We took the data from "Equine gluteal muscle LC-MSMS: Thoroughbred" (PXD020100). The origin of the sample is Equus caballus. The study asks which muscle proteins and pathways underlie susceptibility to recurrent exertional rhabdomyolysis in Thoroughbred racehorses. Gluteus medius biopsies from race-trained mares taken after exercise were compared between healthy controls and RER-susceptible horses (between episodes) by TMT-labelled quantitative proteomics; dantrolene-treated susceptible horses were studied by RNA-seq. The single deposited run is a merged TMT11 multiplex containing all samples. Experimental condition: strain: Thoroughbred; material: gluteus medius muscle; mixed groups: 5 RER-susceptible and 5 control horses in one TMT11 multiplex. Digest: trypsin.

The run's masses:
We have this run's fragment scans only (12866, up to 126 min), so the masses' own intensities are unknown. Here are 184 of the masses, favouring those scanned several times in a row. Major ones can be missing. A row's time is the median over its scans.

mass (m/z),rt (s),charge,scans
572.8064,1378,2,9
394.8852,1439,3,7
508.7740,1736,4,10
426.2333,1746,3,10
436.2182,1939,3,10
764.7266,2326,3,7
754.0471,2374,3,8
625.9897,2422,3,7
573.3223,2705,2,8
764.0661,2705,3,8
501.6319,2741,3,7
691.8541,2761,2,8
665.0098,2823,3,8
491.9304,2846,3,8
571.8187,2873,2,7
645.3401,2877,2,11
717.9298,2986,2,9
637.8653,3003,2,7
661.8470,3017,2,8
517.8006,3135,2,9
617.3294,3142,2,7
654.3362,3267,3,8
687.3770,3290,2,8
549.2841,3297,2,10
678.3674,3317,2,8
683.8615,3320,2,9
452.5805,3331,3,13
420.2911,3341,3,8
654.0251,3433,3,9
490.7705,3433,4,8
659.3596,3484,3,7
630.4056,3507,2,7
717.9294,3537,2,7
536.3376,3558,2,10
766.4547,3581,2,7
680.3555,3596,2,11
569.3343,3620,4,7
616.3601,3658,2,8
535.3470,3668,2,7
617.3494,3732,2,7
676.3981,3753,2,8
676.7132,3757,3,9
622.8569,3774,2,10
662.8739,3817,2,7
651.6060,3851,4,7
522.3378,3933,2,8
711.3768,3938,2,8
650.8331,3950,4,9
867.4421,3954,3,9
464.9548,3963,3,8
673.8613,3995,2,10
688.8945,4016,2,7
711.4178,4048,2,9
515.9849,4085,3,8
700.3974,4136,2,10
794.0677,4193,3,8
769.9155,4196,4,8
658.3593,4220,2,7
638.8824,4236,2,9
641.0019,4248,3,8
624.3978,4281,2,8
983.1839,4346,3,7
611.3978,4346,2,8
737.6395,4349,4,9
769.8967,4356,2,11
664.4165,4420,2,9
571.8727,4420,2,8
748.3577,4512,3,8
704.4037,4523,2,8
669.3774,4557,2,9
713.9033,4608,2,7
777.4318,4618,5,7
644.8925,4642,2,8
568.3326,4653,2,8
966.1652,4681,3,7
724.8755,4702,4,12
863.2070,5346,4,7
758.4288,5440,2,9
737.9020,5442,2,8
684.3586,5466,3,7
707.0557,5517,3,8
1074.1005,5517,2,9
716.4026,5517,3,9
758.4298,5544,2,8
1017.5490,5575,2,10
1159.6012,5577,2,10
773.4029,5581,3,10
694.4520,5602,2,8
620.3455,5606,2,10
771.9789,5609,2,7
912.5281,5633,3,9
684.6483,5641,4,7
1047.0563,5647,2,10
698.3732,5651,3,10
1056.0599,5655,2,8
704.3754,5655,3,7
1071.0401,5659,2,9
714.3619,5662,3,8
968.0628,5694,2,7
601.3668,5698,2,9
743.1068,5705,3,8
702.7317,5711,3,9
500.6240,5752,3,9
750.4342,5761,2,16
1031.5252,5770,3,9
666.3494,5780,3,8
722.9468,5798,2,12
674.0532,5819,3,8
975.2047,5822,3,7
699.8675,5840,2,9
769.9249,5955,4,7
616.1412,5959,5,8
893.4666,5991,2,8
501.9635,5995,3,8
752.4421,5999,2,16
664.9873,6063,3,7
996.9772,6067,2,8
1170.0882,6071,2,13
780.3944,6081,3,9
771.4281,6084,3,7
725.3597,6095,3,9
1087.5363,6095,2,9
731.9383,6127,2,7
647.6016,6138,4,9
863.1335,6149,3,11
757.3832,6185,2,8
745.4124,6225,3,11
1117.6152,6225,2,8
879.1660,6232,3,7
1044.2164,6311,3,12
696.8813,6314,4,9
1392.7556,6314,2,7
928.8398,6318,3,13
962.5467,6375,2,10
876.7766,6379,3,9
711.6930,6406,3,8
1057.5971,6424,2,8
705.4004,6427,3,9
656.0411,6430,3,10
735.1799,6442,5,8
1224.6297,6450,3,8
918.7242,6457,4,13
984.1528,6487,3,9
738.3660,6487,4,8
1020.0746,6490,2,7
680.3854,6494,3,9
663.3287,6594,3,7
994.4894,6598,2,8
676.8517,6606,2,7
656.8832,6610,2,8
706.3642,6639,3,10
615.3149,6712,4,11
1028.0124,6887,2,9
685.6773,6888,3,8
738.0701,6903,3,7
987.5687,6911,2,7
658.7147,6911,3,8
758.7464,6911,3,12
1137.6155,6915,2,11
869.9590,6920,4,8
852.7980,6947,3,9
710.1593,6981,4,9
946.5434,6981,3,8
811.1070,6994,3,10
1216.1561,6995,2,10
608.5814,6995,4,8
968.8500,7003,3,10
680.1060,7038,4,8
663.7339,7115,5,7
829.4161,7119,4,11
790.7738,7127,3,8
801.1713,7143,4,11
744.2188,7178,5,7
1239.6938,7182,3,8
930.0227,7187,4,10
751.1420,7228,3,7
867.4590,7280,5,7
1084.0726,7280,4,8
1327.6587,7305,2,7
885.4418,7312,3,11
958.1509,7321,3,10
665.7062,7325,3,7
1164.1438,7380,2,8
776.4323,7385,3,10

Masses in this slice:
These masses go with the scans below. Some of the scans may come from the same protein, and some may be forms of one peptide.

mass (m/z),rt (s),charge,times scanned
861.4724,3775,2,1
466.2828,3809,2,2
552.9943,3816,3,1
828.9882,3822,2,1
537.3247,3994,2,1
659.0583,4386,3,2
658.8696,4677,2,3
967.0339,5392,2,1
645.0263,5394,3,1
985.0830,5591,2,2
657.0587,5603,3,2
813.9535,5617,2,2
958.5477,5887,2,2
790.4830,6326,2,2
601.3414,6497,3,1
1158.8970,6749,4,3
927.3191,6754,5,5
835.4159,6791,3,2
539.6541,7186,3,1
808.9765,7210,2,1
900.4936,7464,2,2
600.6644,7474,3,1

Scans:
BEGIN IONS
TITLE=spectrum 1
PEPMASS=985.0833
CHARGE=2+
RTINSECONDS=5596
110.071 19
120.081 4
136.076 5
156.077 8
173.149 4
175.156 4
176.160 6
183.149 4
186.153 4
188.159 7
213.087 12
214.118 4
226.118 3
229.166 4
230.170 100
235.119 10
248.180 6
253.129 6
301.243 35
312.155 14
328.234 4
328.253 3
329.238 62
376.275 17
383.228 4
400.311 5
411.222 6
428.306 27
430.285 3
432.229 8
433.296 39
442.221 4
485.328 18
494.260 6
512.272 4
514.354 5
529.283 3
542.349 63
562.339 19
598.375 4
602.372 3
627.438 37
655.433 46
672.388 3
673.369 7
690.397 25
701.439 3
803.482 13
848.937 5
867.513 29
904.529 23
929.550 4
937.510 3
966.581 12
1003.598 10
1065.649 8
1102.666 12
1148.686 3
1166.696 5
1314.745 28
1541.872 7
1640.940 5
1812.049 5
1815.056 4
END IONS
Top hit: (+229.16)-VVGGLPDVVTIQEGK(+229.16) (confidence 0.99)
Labelled peaks: 376.28 is y1, 433.30 is y2, 562.34 is y3, 690.40 is y4, 803.48 is y5, 904.53 is y6, 1003.60 is y7, 1102.67 is y8, 1314.75 is y10, 1541.87 is y13, 1640.94 is y14, 329.24 is b1, 428.31 is b2, 485.33 is b3, 542.35 is b4, 655.43 is b5, 867.51 is b7, 966.58 is b8, 1065.65 is b9, 1166.70 is b10, 672.39 is y4-H2O, 673.37 is y4-NH3, 1148.69 is b10-H2O, 301.24 is a1, 400.31 is a2, 514.35 is a4, 627.44 is a5, 213.09 is internal PD, 214.12 is internal VGG, 312.16 is internal PDV, 411.22 is internal PDVV, 512.27 is internal PDVVT, 230.17 is tag ion

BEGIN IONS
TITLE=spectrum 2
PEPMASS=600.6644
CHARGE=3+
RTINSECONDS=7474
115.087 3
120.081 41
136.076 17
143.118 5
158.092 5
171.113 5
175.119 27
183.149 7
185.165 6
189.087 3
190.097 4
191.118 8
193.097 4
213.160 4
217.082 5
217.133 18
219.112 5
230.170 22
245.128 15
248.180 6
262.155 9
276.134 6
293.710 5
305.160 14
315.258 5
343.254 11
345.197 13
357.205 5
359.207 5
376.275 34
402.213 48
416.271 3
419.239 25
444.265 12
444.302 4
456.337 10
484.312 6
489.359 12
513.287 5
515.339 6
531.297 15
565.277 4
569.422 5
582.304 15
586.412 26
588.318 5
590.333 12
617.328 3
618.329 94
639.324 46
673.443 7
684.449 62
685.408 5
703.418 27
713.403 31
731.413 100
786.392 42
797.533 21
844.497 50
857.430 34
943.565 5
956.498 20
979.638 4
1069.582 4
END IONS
Top hit: (+229.16)-DVSSIIVAFGYPFR (confidence 0.99)
Labelled peaks: 175.12 is y1, 419.24 is y3, 582.30 is y4, 639.32 is y5, 786.39 is y6, 857.43 is y7, 956.50 is y8, 1069.58 is y9, 345.20 is b1, 444.27 is b2, 531.30 is b3, 618.33 is b4, 731.41 is b5, 844.50 is b6, 943.57 is b7, 158.09 is y1-NH3, 305.16 is y2-NH3, 402.21 is y3-NH3, 565.28 is y4-NH3, 513.29 is b3-H2O, 713.40 is b5-H2O, 416.27 is a2, 590.33 is a4, 703.42 is a5, 143.12 is internal VA-CO, 171.11 is internal VA, 185.17 is internal IV-CO, 191.12 is internal AF-CO, 213.16 is internal IV, 217.13 is internal PF-CO, 219.11 is internal AF, 245.13 is internal PF, 276.13 is internal AFG, 120.08 is immonium F, 136.08 is immonium Y, 230.17 is tag ion

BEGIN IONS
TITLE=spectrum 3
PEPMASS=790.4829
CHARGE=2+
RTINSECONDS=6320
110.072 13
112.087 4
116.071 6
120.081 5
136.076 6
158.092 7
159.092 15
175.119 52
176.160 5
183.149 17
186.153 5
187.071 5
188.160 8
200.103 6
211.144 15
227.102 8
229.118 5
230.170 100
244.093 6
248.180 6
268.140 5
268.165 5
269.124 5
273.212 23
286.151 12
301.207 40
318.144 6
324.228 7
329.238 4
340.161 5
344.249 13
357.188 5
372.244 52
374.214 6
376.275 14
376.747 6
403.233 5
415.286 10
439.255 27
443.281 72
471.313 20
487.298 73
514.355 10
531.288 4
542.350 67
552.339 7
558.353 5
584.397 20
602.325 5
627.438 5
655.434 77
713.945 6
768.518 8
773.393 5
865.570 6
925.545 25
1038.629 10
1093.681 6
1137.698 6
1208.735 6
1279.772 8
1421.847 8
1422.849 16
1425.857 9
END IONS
Top hit: (+229.16)-AAAVLPILDLAQR (confidence 0.99)
Labelled peaks: 175.12 is y1, 374.21 is y3, 487.30 is y4, 602.33 is y5, 925.55 is y8, 1038.63 is y9, 1137.70 is y10, 1208.74 is y11, 1279.77 is y12, 301.21 is b1, 372.24 is b2, 443.28 is b3, 542.35 is b4, 655.43 is b5, 865.57 is b7, 1093.68 is b9, 158.09 is y1-NH3, 286.15 is y2-NH3, 357.19 is y3-NH3, 273.21 is a1, 344.25 is a2, 415.29 is a3, 514.36 is a4, 627.44 is a5, 183.15 is internal LP-CO, 200.10 is internal AQ, 211.14 is internal LP, 229.12 is internal LD, 324.23 is internal LPI, 439.26 is internal PILD, 552.34 is internal PILDL, 112.09 is immonium R-NH3, 230.17 is tag ion

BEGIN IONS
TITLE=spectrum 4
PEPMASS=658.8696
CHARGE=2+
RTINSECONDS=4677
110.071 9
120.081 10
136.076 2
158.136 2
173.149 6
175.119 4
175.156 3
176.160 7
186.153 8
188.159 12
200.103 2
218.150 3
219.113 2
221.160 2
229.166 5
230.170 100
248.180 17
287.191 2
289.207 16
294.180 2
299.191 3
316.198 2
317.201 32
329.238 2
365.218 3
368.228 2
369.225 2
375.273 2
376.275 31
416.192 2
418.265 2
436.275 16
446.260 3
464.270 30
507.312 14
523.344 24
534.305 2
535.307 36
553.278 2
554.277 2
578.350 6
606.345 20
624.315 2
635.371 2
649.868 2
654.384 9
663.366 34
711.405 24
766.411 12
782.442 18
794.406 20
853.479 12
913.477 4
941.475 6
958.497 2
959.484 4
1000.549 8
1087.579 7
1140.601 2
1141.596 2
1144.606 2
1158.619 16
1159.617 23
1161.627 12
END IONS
Top hit: (+229.16)-SFAAGMFK(+229.16) (confidence 0.99)
Labelled peaks: 376.28 is y1, 523.34 is y2, 654.38 is y3, 711.41 is y4, 782.44 is y5, 853.48 is y6, 1000.55 is y7, 317.20 is b1, 464.27 is b2, 535.31 is b3, 606.35 is b4, 663.37 is b5, 794.41 is b6, 941.48 is b7, 446.26 is b2-H2O, 289.21 is a1, 436.28 is a2, 507.31 is a3, 578.35 is a4, 635.37 is a5, 766.41 is a6, 913.48 is a7, 649.87 is precursor-H2O(2+), 200.10 is internal AAG, 219.11 is internal FA, 120.08 is immonium F, 230.17 is tag ion

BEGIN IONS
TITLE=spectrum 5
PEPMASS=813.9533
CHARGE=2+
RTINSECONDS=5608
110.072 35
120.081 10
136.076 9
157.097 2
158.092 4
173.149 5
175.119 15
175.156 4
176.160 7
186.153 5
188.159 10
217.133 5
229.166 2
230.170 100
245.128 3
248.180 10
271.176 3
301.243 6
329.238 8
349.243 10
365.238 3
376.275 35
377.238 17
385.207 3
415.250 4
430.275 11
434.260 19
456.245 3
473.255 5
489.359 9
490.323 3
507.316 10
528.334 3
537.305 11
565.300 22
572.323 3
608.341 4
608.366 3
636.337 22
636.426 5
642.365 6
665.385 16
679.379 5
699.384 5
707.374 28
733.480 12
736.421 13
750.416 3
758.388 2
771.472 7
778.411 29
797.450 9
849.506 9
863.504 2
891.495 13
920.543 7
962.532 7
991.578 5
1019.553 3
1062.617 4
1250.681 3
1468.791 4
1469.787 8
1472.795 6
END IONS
Top hit: (+229.16)-FGMAAALAGTMK(+229.16) (confidence 0.99)
Labelled peaks: 376.28 is y1, 507.32 is y2, 608.37 is y3, 665.39 is y4, 736.42 is y5, 849.51 is y6, 920.54 is y7, 991.58 is y8, 1062.62 is y9, 1250.68 is y11, 377.24 is b1, 434.26 is b2, 565.30 is b3, 636.34 is b4, 707.37 is b5, 778.41 is b6, 891.50 is b7, 962.53 is b8, 1019.55 is b9, 349.24 is a1, 537.31 is a3, 608.34 is a4, 679.38 is a5, 750.42 is a6, 863.50 is a7, 120.08 is immonium F, 230.17 is tag ion

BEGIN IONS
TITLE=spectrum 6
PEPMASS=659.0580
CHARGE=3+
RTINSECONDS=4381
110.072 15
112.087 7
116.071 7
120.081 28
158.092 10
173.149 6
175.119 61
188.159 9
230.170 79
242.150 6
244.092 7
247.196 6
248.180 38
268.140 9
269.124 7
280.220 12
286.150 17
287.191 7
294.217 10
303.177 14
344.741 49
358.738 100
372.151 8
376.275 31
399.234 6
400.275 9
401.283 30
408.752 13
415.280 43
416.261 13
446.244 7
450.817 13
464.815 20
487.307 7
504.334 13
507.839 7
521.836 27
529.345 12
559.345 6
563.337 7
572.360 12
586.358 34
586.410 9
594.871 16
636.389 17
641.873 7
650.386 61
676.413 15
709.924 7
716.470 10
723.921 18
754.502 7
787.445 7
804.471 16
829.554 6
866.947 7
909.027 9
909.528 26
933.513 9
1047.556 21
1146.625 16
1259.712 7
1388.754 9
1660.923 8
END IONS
Top hit: (+229.16)-K(+229.16)EIVNEQFLLQR (confidence 0.99)
Labelled peaks: 175.12 is y1, 303.18 is y2, 416.26 is y3, 529.35 is y4, 676.41 is y5, 804.47 is y6, 933.51 is y7, 1047.56 is y8, 1146.63 is y9, 1259.71 is y10, 1388.75 is y11, 294.22 is b1(2+), 716.47 is b2, 358.74 is b2(2+), 829.55 is b3, 415.28 is b3(2+), 464.82 is b4(2+), 521.84 is b5(2+), 586.36 is b6(2+), 650.39 is b7(2+), 723.92 is b8(2+), 158.09 is y1-NH3, 286.15 is y2-NH3, 399.23 is y3-NH3, 787.45 is y6-NH3, 641.87 is b7-NH3(2+), 242.15 is internal LQ, 244.09 is internal NE, 372.15 is internal NEQ, 112.09 is immonium R-NH3, 120.08 is immonium F, 230.17 is tag ion

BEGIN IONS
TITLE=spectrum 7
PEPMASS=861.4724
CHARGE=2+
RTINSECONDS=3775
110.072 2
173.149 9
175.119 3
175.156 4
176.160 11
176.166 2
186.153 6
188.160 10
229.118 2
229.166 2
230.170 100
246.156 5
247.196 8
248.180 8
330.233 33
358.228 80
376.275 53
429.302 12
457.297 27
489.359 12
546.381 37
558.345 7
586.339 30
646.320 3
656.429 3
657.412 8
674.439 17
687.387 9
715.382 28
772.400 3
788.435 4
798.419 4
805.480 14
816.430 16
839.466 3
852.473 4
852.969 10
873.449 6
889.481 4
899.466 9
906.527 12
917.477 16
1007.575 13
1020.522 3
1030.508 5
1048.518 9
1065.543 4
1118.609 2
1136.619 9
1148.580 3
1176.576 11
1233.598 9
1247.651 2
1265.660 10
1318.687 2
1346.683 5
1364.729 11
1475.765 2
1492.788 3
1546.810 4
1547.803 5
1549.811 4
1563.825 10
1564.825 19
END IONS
Top hit: (+229.16)-QVEETTMQGLK(+229.16) (confidence 0.99)
Labelled peaks: 376.28 is y1, 489.36 is y2, 546.38 is y3, 674.44 is y4, 805.48 is y5, 906.53 is y6, 1007.58 is y7, 1136.62 is y8, 1265.66 is y9, 1364.73 is y10, 358.23 is b1, 457.30 is b2, 586.34 is b3, 715.38 is b4, 816.43 is b5, 917.48 is b6, 1048.52 is b7, 1176.58 is b8, 1233.60 is b9, 1346.68 is b10, 656.43 is y4-H2O, 657.41 is y4-NH3, 1118.61 is y8-H2O, 1247.65 is y9-H2O, 798.42 is b5-H2O, 899.47 is b6-H2O, 1030.51 is b7-H2O, 330.23 is a1, 429.30 is a2, 558.35 is a3, 687.39 is a4, 788.44 is a5, 889.48 is a6, 1020.52 is a7, 1148.58 is a8, 1318.69 is a10, 852.47 is precursor-H2O(2+), 852.97 is precursor-NH3(2+), 229.12 is internal VE, 230.17 is tag ion

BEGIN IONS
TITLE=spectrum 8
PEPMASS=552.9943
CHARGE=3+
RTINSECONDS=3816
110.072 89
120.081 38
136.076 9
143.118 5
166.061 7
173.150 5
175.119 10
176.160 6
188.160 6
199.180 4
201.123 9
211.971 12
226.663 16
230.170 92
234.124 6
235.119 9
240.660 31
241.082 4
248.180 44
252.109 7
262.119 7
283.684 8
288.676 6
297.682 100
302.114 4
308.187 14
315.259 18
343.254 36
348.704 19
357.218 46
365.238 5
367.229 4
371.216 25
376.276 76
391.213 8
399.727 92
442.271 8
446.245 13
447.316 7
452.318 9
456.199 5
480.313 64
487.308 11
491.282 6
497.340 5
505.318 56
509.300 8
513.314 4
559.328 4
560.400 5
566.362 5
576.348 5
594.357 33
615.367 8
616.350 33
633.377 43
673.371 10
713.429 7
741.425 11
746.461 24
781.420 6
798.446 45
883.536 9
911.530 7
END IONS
Top hit: (+229.16)-IHNFGIIQEK(+229.16) (confidence 0.99)
Labelled peaks: 376.28 is y1, 505.32 is y2, 633.38 is y3, 746.46 is y4, 343.25 is b1, 480.31 is b2, 240.66 is b2(2+), 594.36 is b3, 297.68 is b3(2+), 741.43 is b4, 371.22 is b4(2+), 798.45 is b5, 399.73 is b5(2+), 911.53 is b6, 487.31 is y2-H2O, 615.37 is y3-H2O, 616.35 is y3-NH3, 308.19 is y3-H2O(2+), 576.35 is b3-H2O, 288.68 is b3-H2O(2+), 781.42 is b5-NH3, 391.21 is b5-NH3(2+), 315.26 is a1, 452.32 is a2, 566.36 is a3, 713.43 is a4, 883.54 is a6, 234.12 is internal NF-CO, 252.11 is internal HN, 262.12 is internal NF, 456.20 is internal HNFG, 110.07 is immonium H, 120.08 is immonium F, 230.17 is tag ion

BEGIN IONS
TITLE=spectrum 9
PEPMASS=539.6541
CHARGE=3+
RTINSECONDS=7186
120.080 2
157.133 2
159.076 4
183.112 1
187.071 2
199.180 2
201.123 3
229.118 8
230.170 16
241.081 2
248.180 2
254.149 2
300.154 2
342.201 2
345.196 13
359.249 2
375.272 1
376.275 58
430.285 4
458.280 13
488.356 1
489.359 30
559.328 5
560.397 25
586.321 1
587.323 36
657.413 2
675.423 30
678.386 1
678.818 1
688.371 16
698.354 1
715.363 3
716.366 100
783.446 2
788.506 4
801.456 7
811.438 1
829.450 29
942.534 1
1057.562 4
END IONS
Top hit: (+229.16)-DIEEIIDALK(+229.16) (confidence 0.99)
Labelled peaks: 376.28 is y1, 489.36 is y2, 560.40 is y3, 675.42 is y4, 788.51 is y5, 345.20 is b1, 458.28 is b2, 587.32 is b3, 716.37 is b4, 829.45 is b5, 942.53 is b6, 1057.56 is b7, 359.25 is y1-NH3, 657.41 is y4-H2O, 698.35 is b4-H2O, 811.44 is b5-H2O, 430.29 is a2, 559.33 is a3, 688.37 is a4, 801.46 is a5, 159.08 is internal DA-CO, 187.07 is internal DA, 201.12 is internal ID-CO, 229.12 is internal ID, 300.15 is internal IDA, 342.20 is internal IID, 230.17 is tag ion

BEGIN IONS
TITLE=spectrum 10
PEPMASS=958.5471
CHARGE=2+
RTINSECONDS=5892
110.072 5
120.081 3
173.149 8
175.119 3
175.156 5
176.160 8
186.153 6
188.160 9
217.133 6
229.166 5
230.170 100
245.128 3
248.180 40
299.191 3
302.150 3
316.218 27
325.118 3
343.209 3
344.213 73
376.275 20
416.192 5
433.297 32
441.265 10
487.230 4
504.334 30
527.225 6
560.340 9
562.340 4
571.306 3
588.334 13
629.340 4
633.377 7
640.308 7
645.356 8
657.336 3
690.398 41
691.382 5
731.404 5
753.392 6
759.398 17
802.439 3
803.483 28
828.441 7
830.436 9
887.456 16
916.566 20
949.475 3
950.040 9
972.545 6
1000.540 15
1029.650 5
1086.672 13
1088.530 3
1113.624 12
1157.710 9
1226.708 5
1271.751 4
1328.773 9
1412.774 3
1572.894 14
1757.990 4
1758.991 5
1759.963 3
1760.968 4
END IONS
Top hit: (+229.16)-NPFGNAGLLLGEAGK(+229.16) (confidence 0.99)
Labelled peaks: 376.28 is y1, 433.30 is y2, 504.33 is y3, 633.38 is y4, 690.40 is y5, 803.48 is y6, 916.57 is y7, 1029.65 is y8, 1086.67 is y9, 1157.71 is y10, 1271.75 is y11, 1328.77 is y12, 1572.89 is y14, 344.21 is b1, 441.27 is b2, 588.33 is b3, 645.36 is b4, 759.40 is b5, 830.44 is b6, 887.46 is b7, 1000.54 is b8, 1113.62 is b9, 1226.71 is b10, 1412.77 is b12, 571.31 is b3-NH3, 316.22 is a1, 560.34 is a3, 731.40 is a5, 802.44 is a6, 972.55 is a8, 950.04 is precursor-NH3(2+), 217.13 is internal PF-CO, 245.13 is internal PF, 302.15 is internal PFG, 416.19 is internal PFGN, 487.23 is internal PFGNA, 120.08 is immonium F, 230.17 is tag ion

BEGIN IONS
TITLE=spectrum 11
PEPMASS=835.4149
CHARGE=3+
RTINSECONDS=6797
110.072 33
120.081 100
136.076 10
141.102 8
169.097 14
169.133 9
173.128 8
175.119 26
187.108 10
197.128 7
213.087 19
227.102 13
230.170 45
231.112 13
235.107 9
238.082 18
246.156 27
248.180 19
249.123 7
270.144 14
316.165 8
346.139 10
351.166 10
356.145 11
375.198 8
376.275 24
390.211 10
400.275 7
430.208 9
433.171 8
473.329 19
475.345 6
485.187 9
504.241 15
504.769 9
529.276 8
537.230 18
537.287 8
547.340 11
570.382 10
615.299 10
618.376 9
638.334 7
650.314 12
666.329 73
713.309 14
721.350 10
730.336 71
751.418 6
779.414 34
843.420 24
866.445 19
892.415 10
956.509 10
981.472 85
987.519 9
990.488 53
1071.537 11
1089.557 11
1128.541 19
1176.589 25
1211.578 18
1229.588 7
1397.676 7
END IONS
Top hit: (+229.16)-YGSEISDFTVSVFIPEEEAR (confidence 0.99)
Labelled peaks: 175.12 is y1, 246.16 is y2, 375.20 is y3, 504.24 is y4, 730.34 is y6, 843.42 is y7, 990.49 is y8, 1089.56 is y9, 1176.59 is y10, 638.33 is y11(2+), 537.29 is b3, 666.33 is b4, 779.41 is b5, 866.45 is b6, 981.47 is b7, 1128.54 is b8, 1229.59 is b9, 713.31 is y6-NH3, 1071.54 is y9-H2O, 1211.58 is b9-H2O, 1397.68 is b11-H2O, 751.42 is a5, 169.10 is internal VS-H2O, 187.11 is internal VS, 227.10 is internal PE, 231.11 is internal FT-H2O, 249.12 is internal FT, 356.15 is internal PEE, 485.19 is internal PEEE, 120.08 is immonium F, 136.08 is immonium Y, 230.17 is tag ion

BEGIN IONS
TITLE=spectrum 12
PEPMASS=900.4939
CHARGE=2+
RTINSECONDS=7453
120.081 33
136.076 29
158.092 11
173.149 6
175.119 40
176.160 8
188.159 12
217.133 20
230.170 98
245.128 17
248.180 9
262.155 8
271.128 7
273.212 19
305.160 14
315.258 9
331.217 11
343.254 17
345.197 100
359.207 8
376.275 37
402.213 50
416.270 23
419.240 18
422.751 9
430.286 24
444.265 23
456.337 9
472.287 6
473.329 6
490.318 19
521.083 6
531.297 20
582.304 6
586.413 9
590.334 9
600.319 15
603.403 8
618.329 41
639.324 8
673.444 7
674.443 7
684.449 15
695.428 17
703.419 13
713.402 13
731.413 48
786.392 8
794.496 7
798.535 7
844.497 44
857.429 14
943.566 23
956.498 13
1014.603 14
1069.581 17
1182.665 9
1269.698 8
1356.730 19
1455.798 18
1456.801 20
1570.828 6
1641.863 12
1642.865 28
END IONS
Same neutral mass as scan 2, in a different charge state and at about the same time. Recurring here: that scan's y1, y3, y4, y5, y6, y7, y8 and y9.
Top hit: (+229.16)-DVSSIIVAFGYPFR (confidence 0.99)
Labelled peaks: 175.12 is y1, 419.24 is y3, 582.30 is y4, 639.32 is y5, 786.39 is y6, 857.43 is y7, 956.50 is y8, 1069.58 is y9, 1182.67 is y10, 1269.70 is y11, 1356.73 is y12, 1455.80 is y13, 345.20 is b1, 444.27 is b2, 531.30 is b3, 618.33 is b4, 731.41 is b5, 844.50 is b6, 943.57 is b7, 1014.60 is b8, 158.09 is y1-NH3, 305.16 is y2-NH3, 402.21 is y3-NH3, 600.32 is b4-H2O, 713.40 is b5-H2O, 416.27 is a2, 590.33 is a4, 703.42 is a5, 217.13 is internal PF-CO, 245.13 is internal PF, 120.08 is immonium F, 136.08 is immonium Y, 230.17 is tag ion, 1456.80 is y13 isotope

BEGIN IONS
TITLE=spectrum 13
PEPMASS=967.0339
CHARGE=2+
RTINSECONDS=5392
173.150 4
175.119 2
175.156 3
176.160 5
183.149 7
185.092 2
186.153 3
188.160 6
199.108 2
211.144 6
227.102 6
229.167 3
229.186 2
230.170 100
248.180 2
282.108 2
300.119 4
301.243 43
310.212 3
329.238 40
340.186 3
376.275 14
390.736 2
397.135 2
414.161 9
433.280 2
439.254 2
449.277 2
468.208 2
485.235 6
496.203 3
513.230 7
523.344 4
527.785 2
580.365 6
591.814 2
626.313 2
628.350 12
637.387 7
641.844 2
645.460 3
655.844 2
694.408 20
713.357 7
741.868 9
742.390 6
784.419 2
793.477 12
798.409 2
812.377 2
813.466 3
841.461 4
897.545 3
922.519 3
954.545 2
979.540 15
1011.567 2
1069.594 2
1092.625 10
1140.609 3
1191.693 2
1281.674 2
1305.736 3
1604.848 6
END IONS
Top hit: (+229.16)-VPSDNVLGEVGGGFK(+229.16) (confidence 0.99)
Labelled peaks: 376.28 is y1, 523.34 is y2, 580.37 is y3, 637.39 is y4, 694.41 is y5, 793.48 is y6, 922.52 is y7, 979.54 is y8, 1092.63 is y9, 1191.69 is y10, 1305.74 is y11, 1604.85 is y14, 329.24 is b1, 628.35 is b4, 742.39 is b5, 841.46 is b6, 954.55 is b7, 1011.57 is b8, 1140.61 is b9, 301.24 is a1, 813.47 is a6, 185.09 is internal PS, 282.11 is internal PSD-H2O, 300.12 is internal PSD, 414.16 is internal PSDN, 513.23 is internal PSDNV, 626.31 is internal PSDNVL, 230.17 is tag ion

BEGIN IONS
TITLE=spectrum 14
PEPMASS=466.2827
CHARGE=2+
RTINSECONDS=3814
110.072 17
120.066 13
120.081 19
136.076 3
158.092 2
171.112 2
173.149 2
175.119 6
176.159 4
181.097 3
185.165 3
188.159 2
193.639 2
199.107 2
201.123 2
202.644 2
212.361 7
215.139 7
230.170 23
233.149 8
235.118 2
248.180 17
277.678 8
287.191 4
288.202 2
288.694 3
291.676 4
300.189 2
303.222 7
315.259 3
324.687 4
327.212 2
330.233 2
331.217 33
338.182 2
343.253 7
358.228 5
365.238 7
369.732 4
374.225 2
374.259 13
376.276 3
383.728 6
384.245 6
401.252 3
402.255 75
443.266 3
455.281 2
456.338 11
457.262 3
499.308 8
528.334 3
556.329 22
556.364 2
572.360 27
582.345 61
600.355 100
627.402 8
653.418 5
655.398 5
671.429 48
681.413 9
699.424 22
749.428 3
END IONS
Top hit: (+229.16)-TAPTVIT (confidence 0.99)
Labelled peaks: 120.07 is y1, 233.15 is y2, 331.22 is b1, 402.26 is b2, 499.31 is b3, 600.36 is b4, 699.42 is b5, 215.14 is y2-H2O, 384.25 is b2-H2O, 582.35 is b4-H2O, 681.41 is b5-H2O, 303.22 is a1, 374.26 is a2, 572.36 is a4, 671.43 is a5, 171.11 is internal PT-CO, 181.10 is internal PT-H2O, 199.11 is internal PT, 201.12 is internal TV, 230.17 is tag ion

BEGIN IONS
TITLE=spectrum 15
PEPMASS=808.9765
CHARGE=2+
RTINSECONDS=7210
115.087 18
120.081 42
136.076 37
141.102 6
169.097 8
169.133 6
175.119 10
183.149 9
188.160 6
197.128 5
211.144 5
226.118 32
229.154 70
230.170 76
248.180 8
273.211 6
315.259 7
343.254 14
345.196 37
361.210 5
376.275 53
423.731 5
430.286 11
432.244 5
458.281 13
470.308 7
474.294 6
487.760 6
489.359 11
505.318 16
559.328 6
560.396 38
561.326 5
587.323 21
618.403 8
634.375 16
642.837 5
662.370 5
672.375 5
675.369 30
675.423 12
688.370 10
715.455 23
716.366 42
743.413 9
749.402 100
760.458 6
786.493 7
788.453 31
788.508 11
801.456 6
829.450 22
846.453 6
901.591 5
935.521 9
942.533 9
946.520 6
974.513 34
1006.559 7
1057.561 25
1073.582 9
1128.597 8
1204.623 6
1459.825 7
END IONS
Same neutral mass as scan 9, in a different charge state and at about the same time. Shared peaks include that scan's b5, b6, b7, y1, y2, y3, y4 and y5.
Top hit: (+229.16)-DIEEIIDALK(+229.16) (confidence 0.99)
Labelled peaks: 376.28 is y1, 489.36 is y2, 560.40 is y3, 675.42 is y4, 788.51 is y5, 901.59 is y6, 345.20 is b1, 458.28 is b2, 587.32 is b3, 716.37 is b4, 829.45 is b5, 942.53 is b6, 1057.56 is b7, 1128.60 is b8, 430.29 is a2, 559.33 is a3, 688.37 is a4, 801.46 is a5, 230.17 is tag ion
Probable second peptide in the scan: (+229.16)-MLSNLFANYLGADAPIEK(+229.16) (3+, m/z 809.11): 474.29 is b2, 505.32 is y2, 561.33 is b3, 618.40 is y3, 675.37 is b4, 715.46 is y4, 786.49 is y5, 788.45 is b5, 935.52 is b6, 1006.56 is b7

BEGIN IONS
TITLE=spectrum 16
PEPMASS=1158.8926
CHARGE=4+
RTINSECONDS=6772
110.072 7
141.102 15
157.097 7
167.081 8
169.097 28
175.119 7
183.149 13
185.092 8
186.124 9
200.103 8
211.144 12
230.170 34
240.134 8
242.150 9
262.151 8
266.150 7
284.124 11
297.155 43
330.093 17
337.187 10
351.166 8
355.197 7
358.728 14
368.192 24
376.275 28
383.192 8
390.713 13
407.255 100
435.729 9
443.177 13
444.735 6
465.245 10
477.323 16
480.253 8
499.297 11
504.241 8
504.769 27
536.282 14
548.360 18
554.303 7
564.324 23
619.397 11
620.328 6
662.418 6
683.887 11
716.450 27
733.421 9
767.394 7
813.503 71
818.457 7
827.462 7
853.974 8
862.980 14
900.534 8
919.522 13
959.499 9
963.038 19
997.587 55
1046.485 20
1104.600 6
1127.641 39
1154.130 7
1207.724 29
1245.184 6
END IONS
Top hit: (+229.16)-YRLPPGVDPAAVTSALSPEGVLSIQAAPAPAQAPLPSPPAATK(+229.16) (confidence 0.90)
Labelled peaks: 376.28 is y1, 477.32 is y2, 548.36 is y3, 619.40 is y4, 716.45 is y5, 358.73 is y5(2+), 813.50 is y6, 407.26 is y6(2+), 900.53 is y7, 997.59 is y8, 499.30 is y8(2+), 1207.72 is y10, 662.42 is b3, 1127.64 is b8, 564.32 is b8(2+), 683.89 is b11(2+), 733.42 is b12(2+), 827.46 is b14(2+), 862.98 is b15(2+), 919.52 is b16(2+), 963.04 is b17(2+), 1104.60 is b20(2+), 1154.13 is b21(2+), 818.46 is b14-H2O(2+), 853.97 is b15-H2O(2+), 1245.18 is b23-H2O(2+), 141.10 is internal PA-CO, 157.10 is internal GV, 167.08 is internal SP-H2O, 169.10 is internal PA, 183.15 is internal LP-CO, 185.09 is internal SP, 200.10 is internal QA, 211.14 is internal LP, 240.13 is internal PAA, 242.15 is internal IQ, 266.15 is internal PAP, 284.12 is internal DPA, 297.16 is internal PAQ, 337.19 is internal APAP, 368.19 is internal QAAP, 383.19 is internal VDPA, 465.25 is internal PAPAQ, 536.28 is internal PAPAQA, 230.17 is tag ion

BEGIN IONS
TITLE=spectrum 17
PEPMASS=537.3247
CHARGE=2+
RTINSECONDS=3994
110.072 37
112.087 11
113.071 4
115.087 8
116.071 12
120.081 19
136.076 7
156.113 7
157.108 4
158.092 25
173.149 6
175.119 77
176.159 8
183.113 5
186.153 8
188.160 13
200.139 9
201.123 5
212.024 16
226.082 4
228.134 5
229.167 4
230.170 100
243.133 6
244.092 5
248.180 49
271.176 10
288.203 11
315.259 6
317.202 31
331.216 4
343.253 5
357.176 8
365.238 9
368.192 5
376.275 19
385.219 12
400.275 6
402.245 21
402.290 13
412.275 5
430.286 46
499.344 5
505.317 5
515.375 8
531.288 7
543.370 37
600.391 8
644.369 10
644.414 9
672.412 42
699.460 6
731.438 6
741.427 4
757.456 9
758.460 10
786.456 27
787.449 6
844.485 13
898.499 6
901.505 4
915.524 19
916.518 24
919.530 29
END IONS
Top hit: (+229.16)-SILENLR (confidence 0.35); else (+229.16)-SIIENLR (confidence 0.30); else (+229.16)-SLIENLR (confidence 0.30)
Leucine and isoleucine cannot be told apart here.
Labelled peaks, assuming the first: 175.12 is y1, 288.20 is y2, 402.25 is y3, 531.29 is y4, 644.37 is y5, 757.46 is y6, 317.20 is b1, 430.29 is b2, 543.37 is b3, 672.41 is b4, 786.46 is b5, 157.11 is y1-H2O, 158.09 is y1-NH3, 271.18 is y2-NH3, 385.22 is y3-NH3, 412.28 is b2-H2O, 402.29 is a2, 515.38 is a3, 644.41 is a4, 758.46 is a5, 200.14 is internal NL-CO, 226.08 is internal EN-H2O, 228.13 is internal NL, 243.13 is internal LE, 244.09 is internal EN, 357.18 is internal LEN, 112.09 is immonium R-NH3, 230.17 is tag ion

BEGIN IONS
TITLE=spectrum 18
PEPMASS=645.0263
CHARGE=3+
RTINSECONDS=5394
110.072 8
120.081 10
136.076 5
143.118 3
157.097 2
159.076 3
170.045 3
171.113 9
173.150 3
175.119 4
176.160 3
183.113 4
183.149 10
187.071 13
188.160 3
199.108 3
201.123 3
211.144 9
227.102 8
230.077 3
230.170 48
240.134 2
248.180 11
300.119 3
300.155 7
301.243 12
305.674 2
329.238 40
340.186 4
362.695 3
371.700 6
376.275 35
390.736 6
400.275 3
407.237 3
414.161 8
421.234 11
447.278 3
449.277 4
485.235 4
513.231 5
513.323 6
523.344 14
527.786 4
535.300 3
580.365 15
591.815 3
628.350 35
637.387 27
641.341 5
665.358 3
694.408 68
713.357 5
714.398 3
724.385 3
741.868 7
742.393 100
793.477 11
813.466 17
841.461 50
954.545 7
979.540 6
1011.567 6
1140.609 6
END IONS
The same neutral mass as scan 13, in a different charge state and at about the same time. Shared peaks include that scan's b9, y1, y2, y3, y4, y5, y6 and y8.
Top hit: (+229.16)-VPSDNVLGEVGGGFK(+229.16) (confidence 0.99)
Labelled peaks: 376.28 is y1, 523.34 is y2, 580.37 is y3, 637.39 is y4, 694.41 is y5, 793.48 is y6, 979.54 is y8, 329.24 is b1, 513.32 is b3, 628.35 is b4, 742.39 is b5, 841.46 is b6, 954.55 is b7, 1011.57 is b8, 1140.61 is b9, 724.39 is b5-H2O, 301.24 is a1, 714.40 is a5, 813.47 is a6, 143.12 is internal LG-CO, 157.10 is internal VG, 159.08 is internal GE-CO, 171.11 is internal LG, 187.07 is internal GE, 230.08 is internal DN, 300.12 is internal PSD, 300.16 is internal LGE, 414.16 is internal PSDN, 513.23 is internal PSDNV, 120.08 is immonium F, 230.17 is tag ion

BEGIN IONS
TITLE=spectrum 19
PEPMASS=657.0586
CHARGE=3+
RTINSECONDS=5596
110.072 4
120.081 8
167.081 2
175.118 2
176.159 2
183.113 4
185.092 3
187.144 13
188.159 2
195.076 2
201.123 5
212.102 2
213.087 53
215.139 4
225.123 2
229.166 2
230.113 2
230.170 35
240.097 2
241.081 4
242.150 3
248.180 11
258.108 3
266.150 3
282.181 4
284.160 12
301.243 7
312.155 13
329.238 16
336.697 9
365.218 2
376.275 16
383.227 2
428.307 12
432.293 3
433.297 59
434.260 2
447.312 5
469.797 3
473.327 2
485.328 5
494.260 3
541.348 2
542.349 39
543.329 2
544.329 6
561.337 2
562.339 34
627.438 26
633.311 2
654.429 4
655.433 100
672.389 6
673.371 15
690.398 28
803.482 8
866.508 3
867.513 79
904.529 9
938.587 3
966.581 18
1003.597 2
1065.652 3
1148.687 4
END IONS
The same neutral mass as scan 1, at another charge and at about the same time. The peaks in common include that scan's b9, y1, y2, y3, y4, y5, y6 and y7.
Top hit: (+229.16)-VVGGLPDVVTIQEGK(+229.16) (confidence 0.99)
Labelled peaks: 376.28 is y1, 433.30 is y2, 562.34 is y3, 690.40 is y4, 803.48 is y5, 904.53 is y6, 1003.60 is y7, 329.24 is b1, 428.31 is b2, 485.33 is b3, 542.35 is b4, 655.43 is b5, 867.51 is b7, 966.58 is b8, 1065.65 is b9, 544.33 is y3-H2O, 672.39 is y4-H2O, 673.37 is y4-NH3, 336.70 is y4-H2O(2+), 1148.69 is b10-H2O, 301.24 is a1, 627.44 is a5, 938.59 is a8, 183.11 is internal VT-H2O, 185.09 is internal PD-CO, 187.14 is internal TI-CO, 201.12 is internal VT, 213.09 is internal PD, 215.14 is internal TI, 230.11 is internal QE-CO, 240.10 is internal QE-H2O, 242.15 is internal IQ, 258.11 is internal QE, 312.16 is internal PDV, 230.17 is tag ion

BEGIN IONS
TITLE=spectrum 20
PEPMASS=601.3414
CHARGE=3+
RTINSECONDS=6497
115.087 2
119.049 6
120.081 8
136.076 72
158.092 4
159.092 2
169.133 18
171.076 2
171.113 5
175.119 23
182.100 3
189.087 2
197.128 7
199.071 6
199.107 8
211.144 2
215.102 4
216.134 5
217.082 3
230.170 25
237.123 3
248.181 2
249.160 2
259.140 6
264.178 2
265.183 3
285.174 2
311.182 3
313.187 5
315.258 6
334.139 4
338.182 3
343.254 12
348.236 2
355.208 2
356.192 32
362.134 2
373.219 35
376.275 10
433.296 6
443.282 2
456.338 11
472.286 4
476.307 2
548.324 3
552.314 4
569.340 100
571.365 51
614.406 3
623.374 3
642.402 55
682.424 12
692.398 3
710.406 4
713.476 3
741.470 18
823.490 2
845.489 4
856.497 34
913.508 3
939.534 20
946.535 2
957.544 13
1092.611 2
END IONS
Top hit: (+229.16)-LLDAVDTYIPVPTR (confidence 0.99)
Labelled peaks: 175.12 is y1, 373.22 is y3, 472.29 is y4, 569.34 is y5, 285.17 is y5(2+), 682.42 is y6, 845.49 is y7, 946.54 is y8, 343.25 is b1, 456.34 is b2, 571.37 is b3, 642.40 is b4, 741.47 is b5, 856.50 is b6, 957.54 is b7, 158.09 is y1-NH3, 259.14 is y2-NH3, 355.21 is y3-H2O, 356.19 is y3-NH3, 552.31 is y5-NH3, 939.53 is b7-H2O, 315.26 is a1, 614.41 is a4, 713.48 is a5, 169.13 is internal PV-CO, 171.11 is internal AV, 189.09 is internal DT-CO, 197.13 is internal PV, 199.07 is internal DT-H2O, 199.11 is internal PT, 211.14 is internal IP, 215.10 is internal VD, 217.08 is internal DT, 136.08 is immonium Y, 230.17 is tag ion

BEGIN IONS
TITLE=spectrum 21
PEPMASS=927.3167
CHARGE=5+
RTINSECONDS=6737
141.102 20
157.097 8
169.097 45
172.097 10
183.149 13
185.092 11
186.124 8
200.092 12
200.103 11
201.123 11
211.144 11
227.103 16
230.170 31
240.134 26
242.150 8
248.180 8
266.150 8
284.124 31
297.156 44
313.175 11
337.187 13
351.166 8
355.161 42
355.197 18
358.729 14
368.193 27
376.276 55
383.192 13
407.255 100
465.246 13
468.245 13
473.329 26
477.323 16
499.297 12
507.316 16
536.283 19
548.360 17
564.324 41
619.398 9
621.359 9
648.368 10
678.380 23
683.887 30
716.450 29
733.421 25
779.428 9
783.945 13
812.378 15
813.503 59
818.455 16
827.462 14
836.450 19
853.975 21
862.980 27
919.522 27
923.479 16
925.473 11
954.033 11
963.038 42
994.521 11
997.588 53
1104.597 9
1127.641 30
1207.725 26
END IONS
The same neutral mass as scan 16, at another charge. The peaks in common include scan 16's y4, y5, y5(2+), y6, y6(2+), y8, y8(2+) and y10.
Top hit: (+229.16)-YRLPPGVDPAAVTSALSPEGVLSIQAAPAPAQAPLPSPPAATK(+229.16) (confidence 0.90)
Labelled peaks: 376.28 is y1, 477.32 is y2, 548.36 is y3, 619.40 is y4, 716.45 is y5, 358.73 is y5(2+), 813.50 is y6, 407.26 is y6(2+), 997.59 is y8, 499.30 is y8(2+), 1207.73 is y10, 1127.64 is b8, 564.32 is b8(2+), 648.37 is b10(2+), 683.89 is b11(2+), 733.42 is b12(2+), 783.95 is b13(2+), 827.46 is b14(2+), 862.98 is b15(2+), 919.52 is b16(2+), 963.04 is b17(2+), 1104.60 is b20(2+), 818.46 is b14-H2O(2+), 853.98 is b15-H2O(2+), 954.03 is b17-H2O(2+), 141.10 is internal PA-CO, 157.10 is internal GV, 169.10 is internal PA, 183.15 is internal LP-CO, 185.09 is internal SP, 200.10 is internal QA, 201.12 is internal VT, 211.14 is internal LP, 227.10 is internal PE, 240.13 is internal PAA, 242.15 is internal IQ, 266.15 is internal PAP, 284.12 is internal DPA, 297.16 is internal PAQ, 337.19 is internal APAP, 355.16 is internal DPAA, 368.19 is internal QAAP, 383.19 is internal VDPA, 465.25 is internal PAPAQ, 536.28 is internal PAPAQA, 230.17 is tag ion

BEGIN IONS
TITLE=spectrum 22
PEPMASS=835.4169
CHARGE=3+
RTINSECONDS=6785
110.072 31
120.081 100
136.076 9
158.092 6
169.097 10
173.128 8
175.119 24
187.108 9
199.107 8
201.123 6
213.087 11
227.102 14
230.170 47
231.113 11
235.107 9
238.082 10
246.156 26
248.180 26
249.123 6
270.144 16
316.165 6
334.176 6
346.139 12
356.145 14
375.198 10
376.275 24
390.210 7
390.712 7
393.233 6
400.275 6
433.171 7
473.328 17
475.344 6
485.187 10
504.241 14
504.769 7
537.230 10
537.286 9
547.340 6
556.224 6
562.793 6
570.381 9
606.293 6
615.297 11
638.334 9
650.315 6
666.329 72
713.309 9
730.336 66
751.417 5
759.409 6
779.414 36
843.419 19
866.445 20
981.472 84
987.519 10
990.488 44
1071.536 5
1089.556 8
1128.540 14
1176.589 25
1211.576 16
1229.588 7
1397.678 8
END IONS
Same precursor as scan 11 and at about the same time. Recurring here: that scan's y3, y4, y6, y7, y8, y9, y10 and y11(2+).
Top hit: (+229.16)-YGSEISDFTVSVFIPEEEAR (confidence 0.99)
Labelled peaks: 175.12 is y1, 246.16 is y2, 375.20 is y3, 504.24 is y4, 730.34 is y6, 843.42 is y7, 990.49 is y8, 1089.56 is y9, 1176.59 is y10, 638.33 is y11(2+), 393.23 is b1, 537.29 is b3, 666.33 is b4, 779.41 is b5, 866.45 is b6, 981.47 is b7, 1128.54 is b8, 1229.59 is b9, 158.09 is y1-NH3, 713.31 is y6-NH3, 1071.54 is y9-H2O, 1211.58 is b9-H2O, 1397.68 is b11-H2O, 751.42 is a5, 169.10 is internal VS-H2O, 173.13 is internal IS-CO, 187.11 is internal VS, 199.11 is internal PE-CO, 201.12 is internal IS, 227.10 is internal PE, 231.11 is internal FT-H2O, 249.12 is internal FT, 316.17 is internal SVF-H2O, 334.18 is internal SVF, 356.15 is internal PEE, 485.19 is internal PEEE, 556.22 is internal PEEEA, 120.08 is immonium F, 136.08 is immonium Y, 230.17 is tag ion

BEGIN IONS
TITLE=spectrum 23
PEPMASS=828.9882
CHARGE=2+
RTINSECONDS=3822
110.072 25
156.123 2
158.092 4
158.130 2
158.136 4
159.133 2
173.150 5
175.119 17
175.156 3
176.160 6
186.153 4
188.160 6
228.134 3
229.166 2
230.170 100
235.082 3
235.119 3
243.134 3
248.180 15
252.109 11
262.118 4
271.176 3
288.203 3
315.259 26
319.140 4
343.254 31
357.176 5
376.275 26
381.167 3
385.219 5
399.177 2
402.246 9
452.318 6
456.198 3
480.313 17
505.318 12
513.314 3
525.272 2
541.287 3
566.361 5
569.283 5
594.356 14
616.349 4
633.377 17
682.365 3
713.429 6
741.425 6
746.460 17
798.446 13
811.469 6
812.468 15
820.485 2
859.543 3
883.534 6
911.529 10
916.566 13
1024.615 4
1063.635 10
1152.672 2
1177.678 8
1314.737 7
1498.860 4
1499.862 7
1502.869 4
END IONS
Same neutral mass as scan 8, in a different charge state and at about the same time. Recurring here: that scan's b3, b4, b5, b6, y1, y2, y3 and y4.
Top hit: (+229.16)-IHNFGIIQEK(+229.16) (confidence 0.99)
Labelled peaks: 376.28 is y1, 505.32 is y2, 633.38 is y3, 746.46 is y4, 859.54 is y5, 916.57 is y6, 1063.64 is y7, 1177.68 is y8, 1314.74 is y9, 343.25 is b1, 480.31 is b2, 594.36 is b3, 741.43 is b4, 798.45 is b5, 911.53 is b6, 1024.62 is b7, 1152.67 is b8, 616.35 is y3-NH3, 315.26 is a1, 452.32 is a2, 566.36 is a3, 713.43 is a4, 883.53 is a6, 820.49 is precursor-NH3(2+), 252.11 is internal HN, 262.12 is internal NF, 319.14 is internal NFG, 399.18 is internal HNF, 456.20 is internal HNFG, 110.07 is immonium H, 230.17 is tag ion

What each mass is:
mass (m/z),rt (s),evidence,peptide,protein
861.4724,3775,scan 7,(+229.16)-QVEETTMQGLK(+229.16),ACADVL
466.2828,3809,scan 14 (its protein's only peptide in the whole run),(+229.16)-TAPTVIT,PGM1 (rests on one peptide)
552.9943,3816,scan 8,(+229.16)-IHNFGIIQEK(+229.16),ACADVL
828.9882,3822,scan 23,(+229.16)-IHNFGIIQEK(+229.16),ACADVL
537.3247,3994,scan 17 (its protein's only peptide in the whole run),(+229.16)-SILENLR (I or L uncertain),CFAP46 (rests on one peptide)
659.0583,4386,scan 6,(+229.16)-K(+229.16)EIVNEQFLLQR,ACADVL
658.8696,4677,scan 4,(+229.16)-SFAAGMFK(+229.16),ACADVL
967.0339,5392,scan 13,(+229.16)-VPSDNVLGEVGGGFK(+229.16),ACADVL
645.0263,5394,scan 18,(+229.16)-VPSDNVLGEVGGGFK(+229.16),ACADVL
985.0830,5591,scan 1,(+229.16)-VVGGLPDVVTIQEGK(+229.16),MYOM1
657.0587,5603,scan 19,(+229.16)-VVGGLPDVVTIQEGK(+229.16),MYOM1
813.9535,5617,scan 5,(+229.16)-FGMAAALAGTMK(+229.16),ACADVL
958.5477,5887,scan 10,(+229.16)-NPFGNAGLLLGEAGK(+229.16),ACADVL
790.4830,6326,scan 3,(+229.16)-AAAVLPILDLAQR,NDUFV2
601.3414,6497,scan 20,(+229.16)-LLDAVDTYIPVPTR,TUFM
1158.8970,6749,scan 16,(+229.16)-YRLPPGVDPAAVTSALSPEGVLSIQAAPAPAQAPLPSPPAATK(+229.16),-
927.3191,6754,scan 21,(+229.16)-YRLPPGVDPAAVTSALSPEGVLSIQAAPAPAQAPLPSPPAATK(+229.16),-
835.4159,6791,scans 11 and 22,(+229.16)-YGSEISDFTVSVFIPEEEAR,MYOM1
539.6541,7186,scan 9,(+229.16)-DIEEIIDALK(+229.16),NDUFV2
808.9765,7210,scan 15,(+229.16)-DIEEIIDALK(+229.16),NDUFV2
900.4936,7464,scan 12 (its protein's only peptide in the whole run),(+229.16)-DVSSIIVAFGYPFR,SYPL2 (rests on one peptide)
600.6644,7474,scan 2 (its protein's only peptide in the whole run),(+229.16)-DVSSIIVAFGYPFR,SYPL2 (rests on one peptide)

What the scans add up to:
- Scans 1, 11, 19 and 22: 2 peptides of Myomesin-1 (MYOM1, A0A9L0SLX0). These scans cover residues 1583-1597 and 1661-1680 of its 1693 residues.
- Scans 3, 9 and 15: 2 peptides of NADH dehydrogenase [ubiquinone] flavoprotein 2, mitochondrial (NDUFV2, A0A9L0RXB1). These scans cover residues 91-103 and 215-224 of its 264 residues.
- Scans 4, 5, 6, 7, 8, 10, 13, 18 and 23: 7 peptides of Very long-chain specific acyl-CoA dehydrogenase, mitochondrial (ACADVL, A0A3Q2H2J1). These scans cover residues 72-79, 127-137, 317-331, 342-353, 461-470, 581-595 and 644-655 of its 743 residues.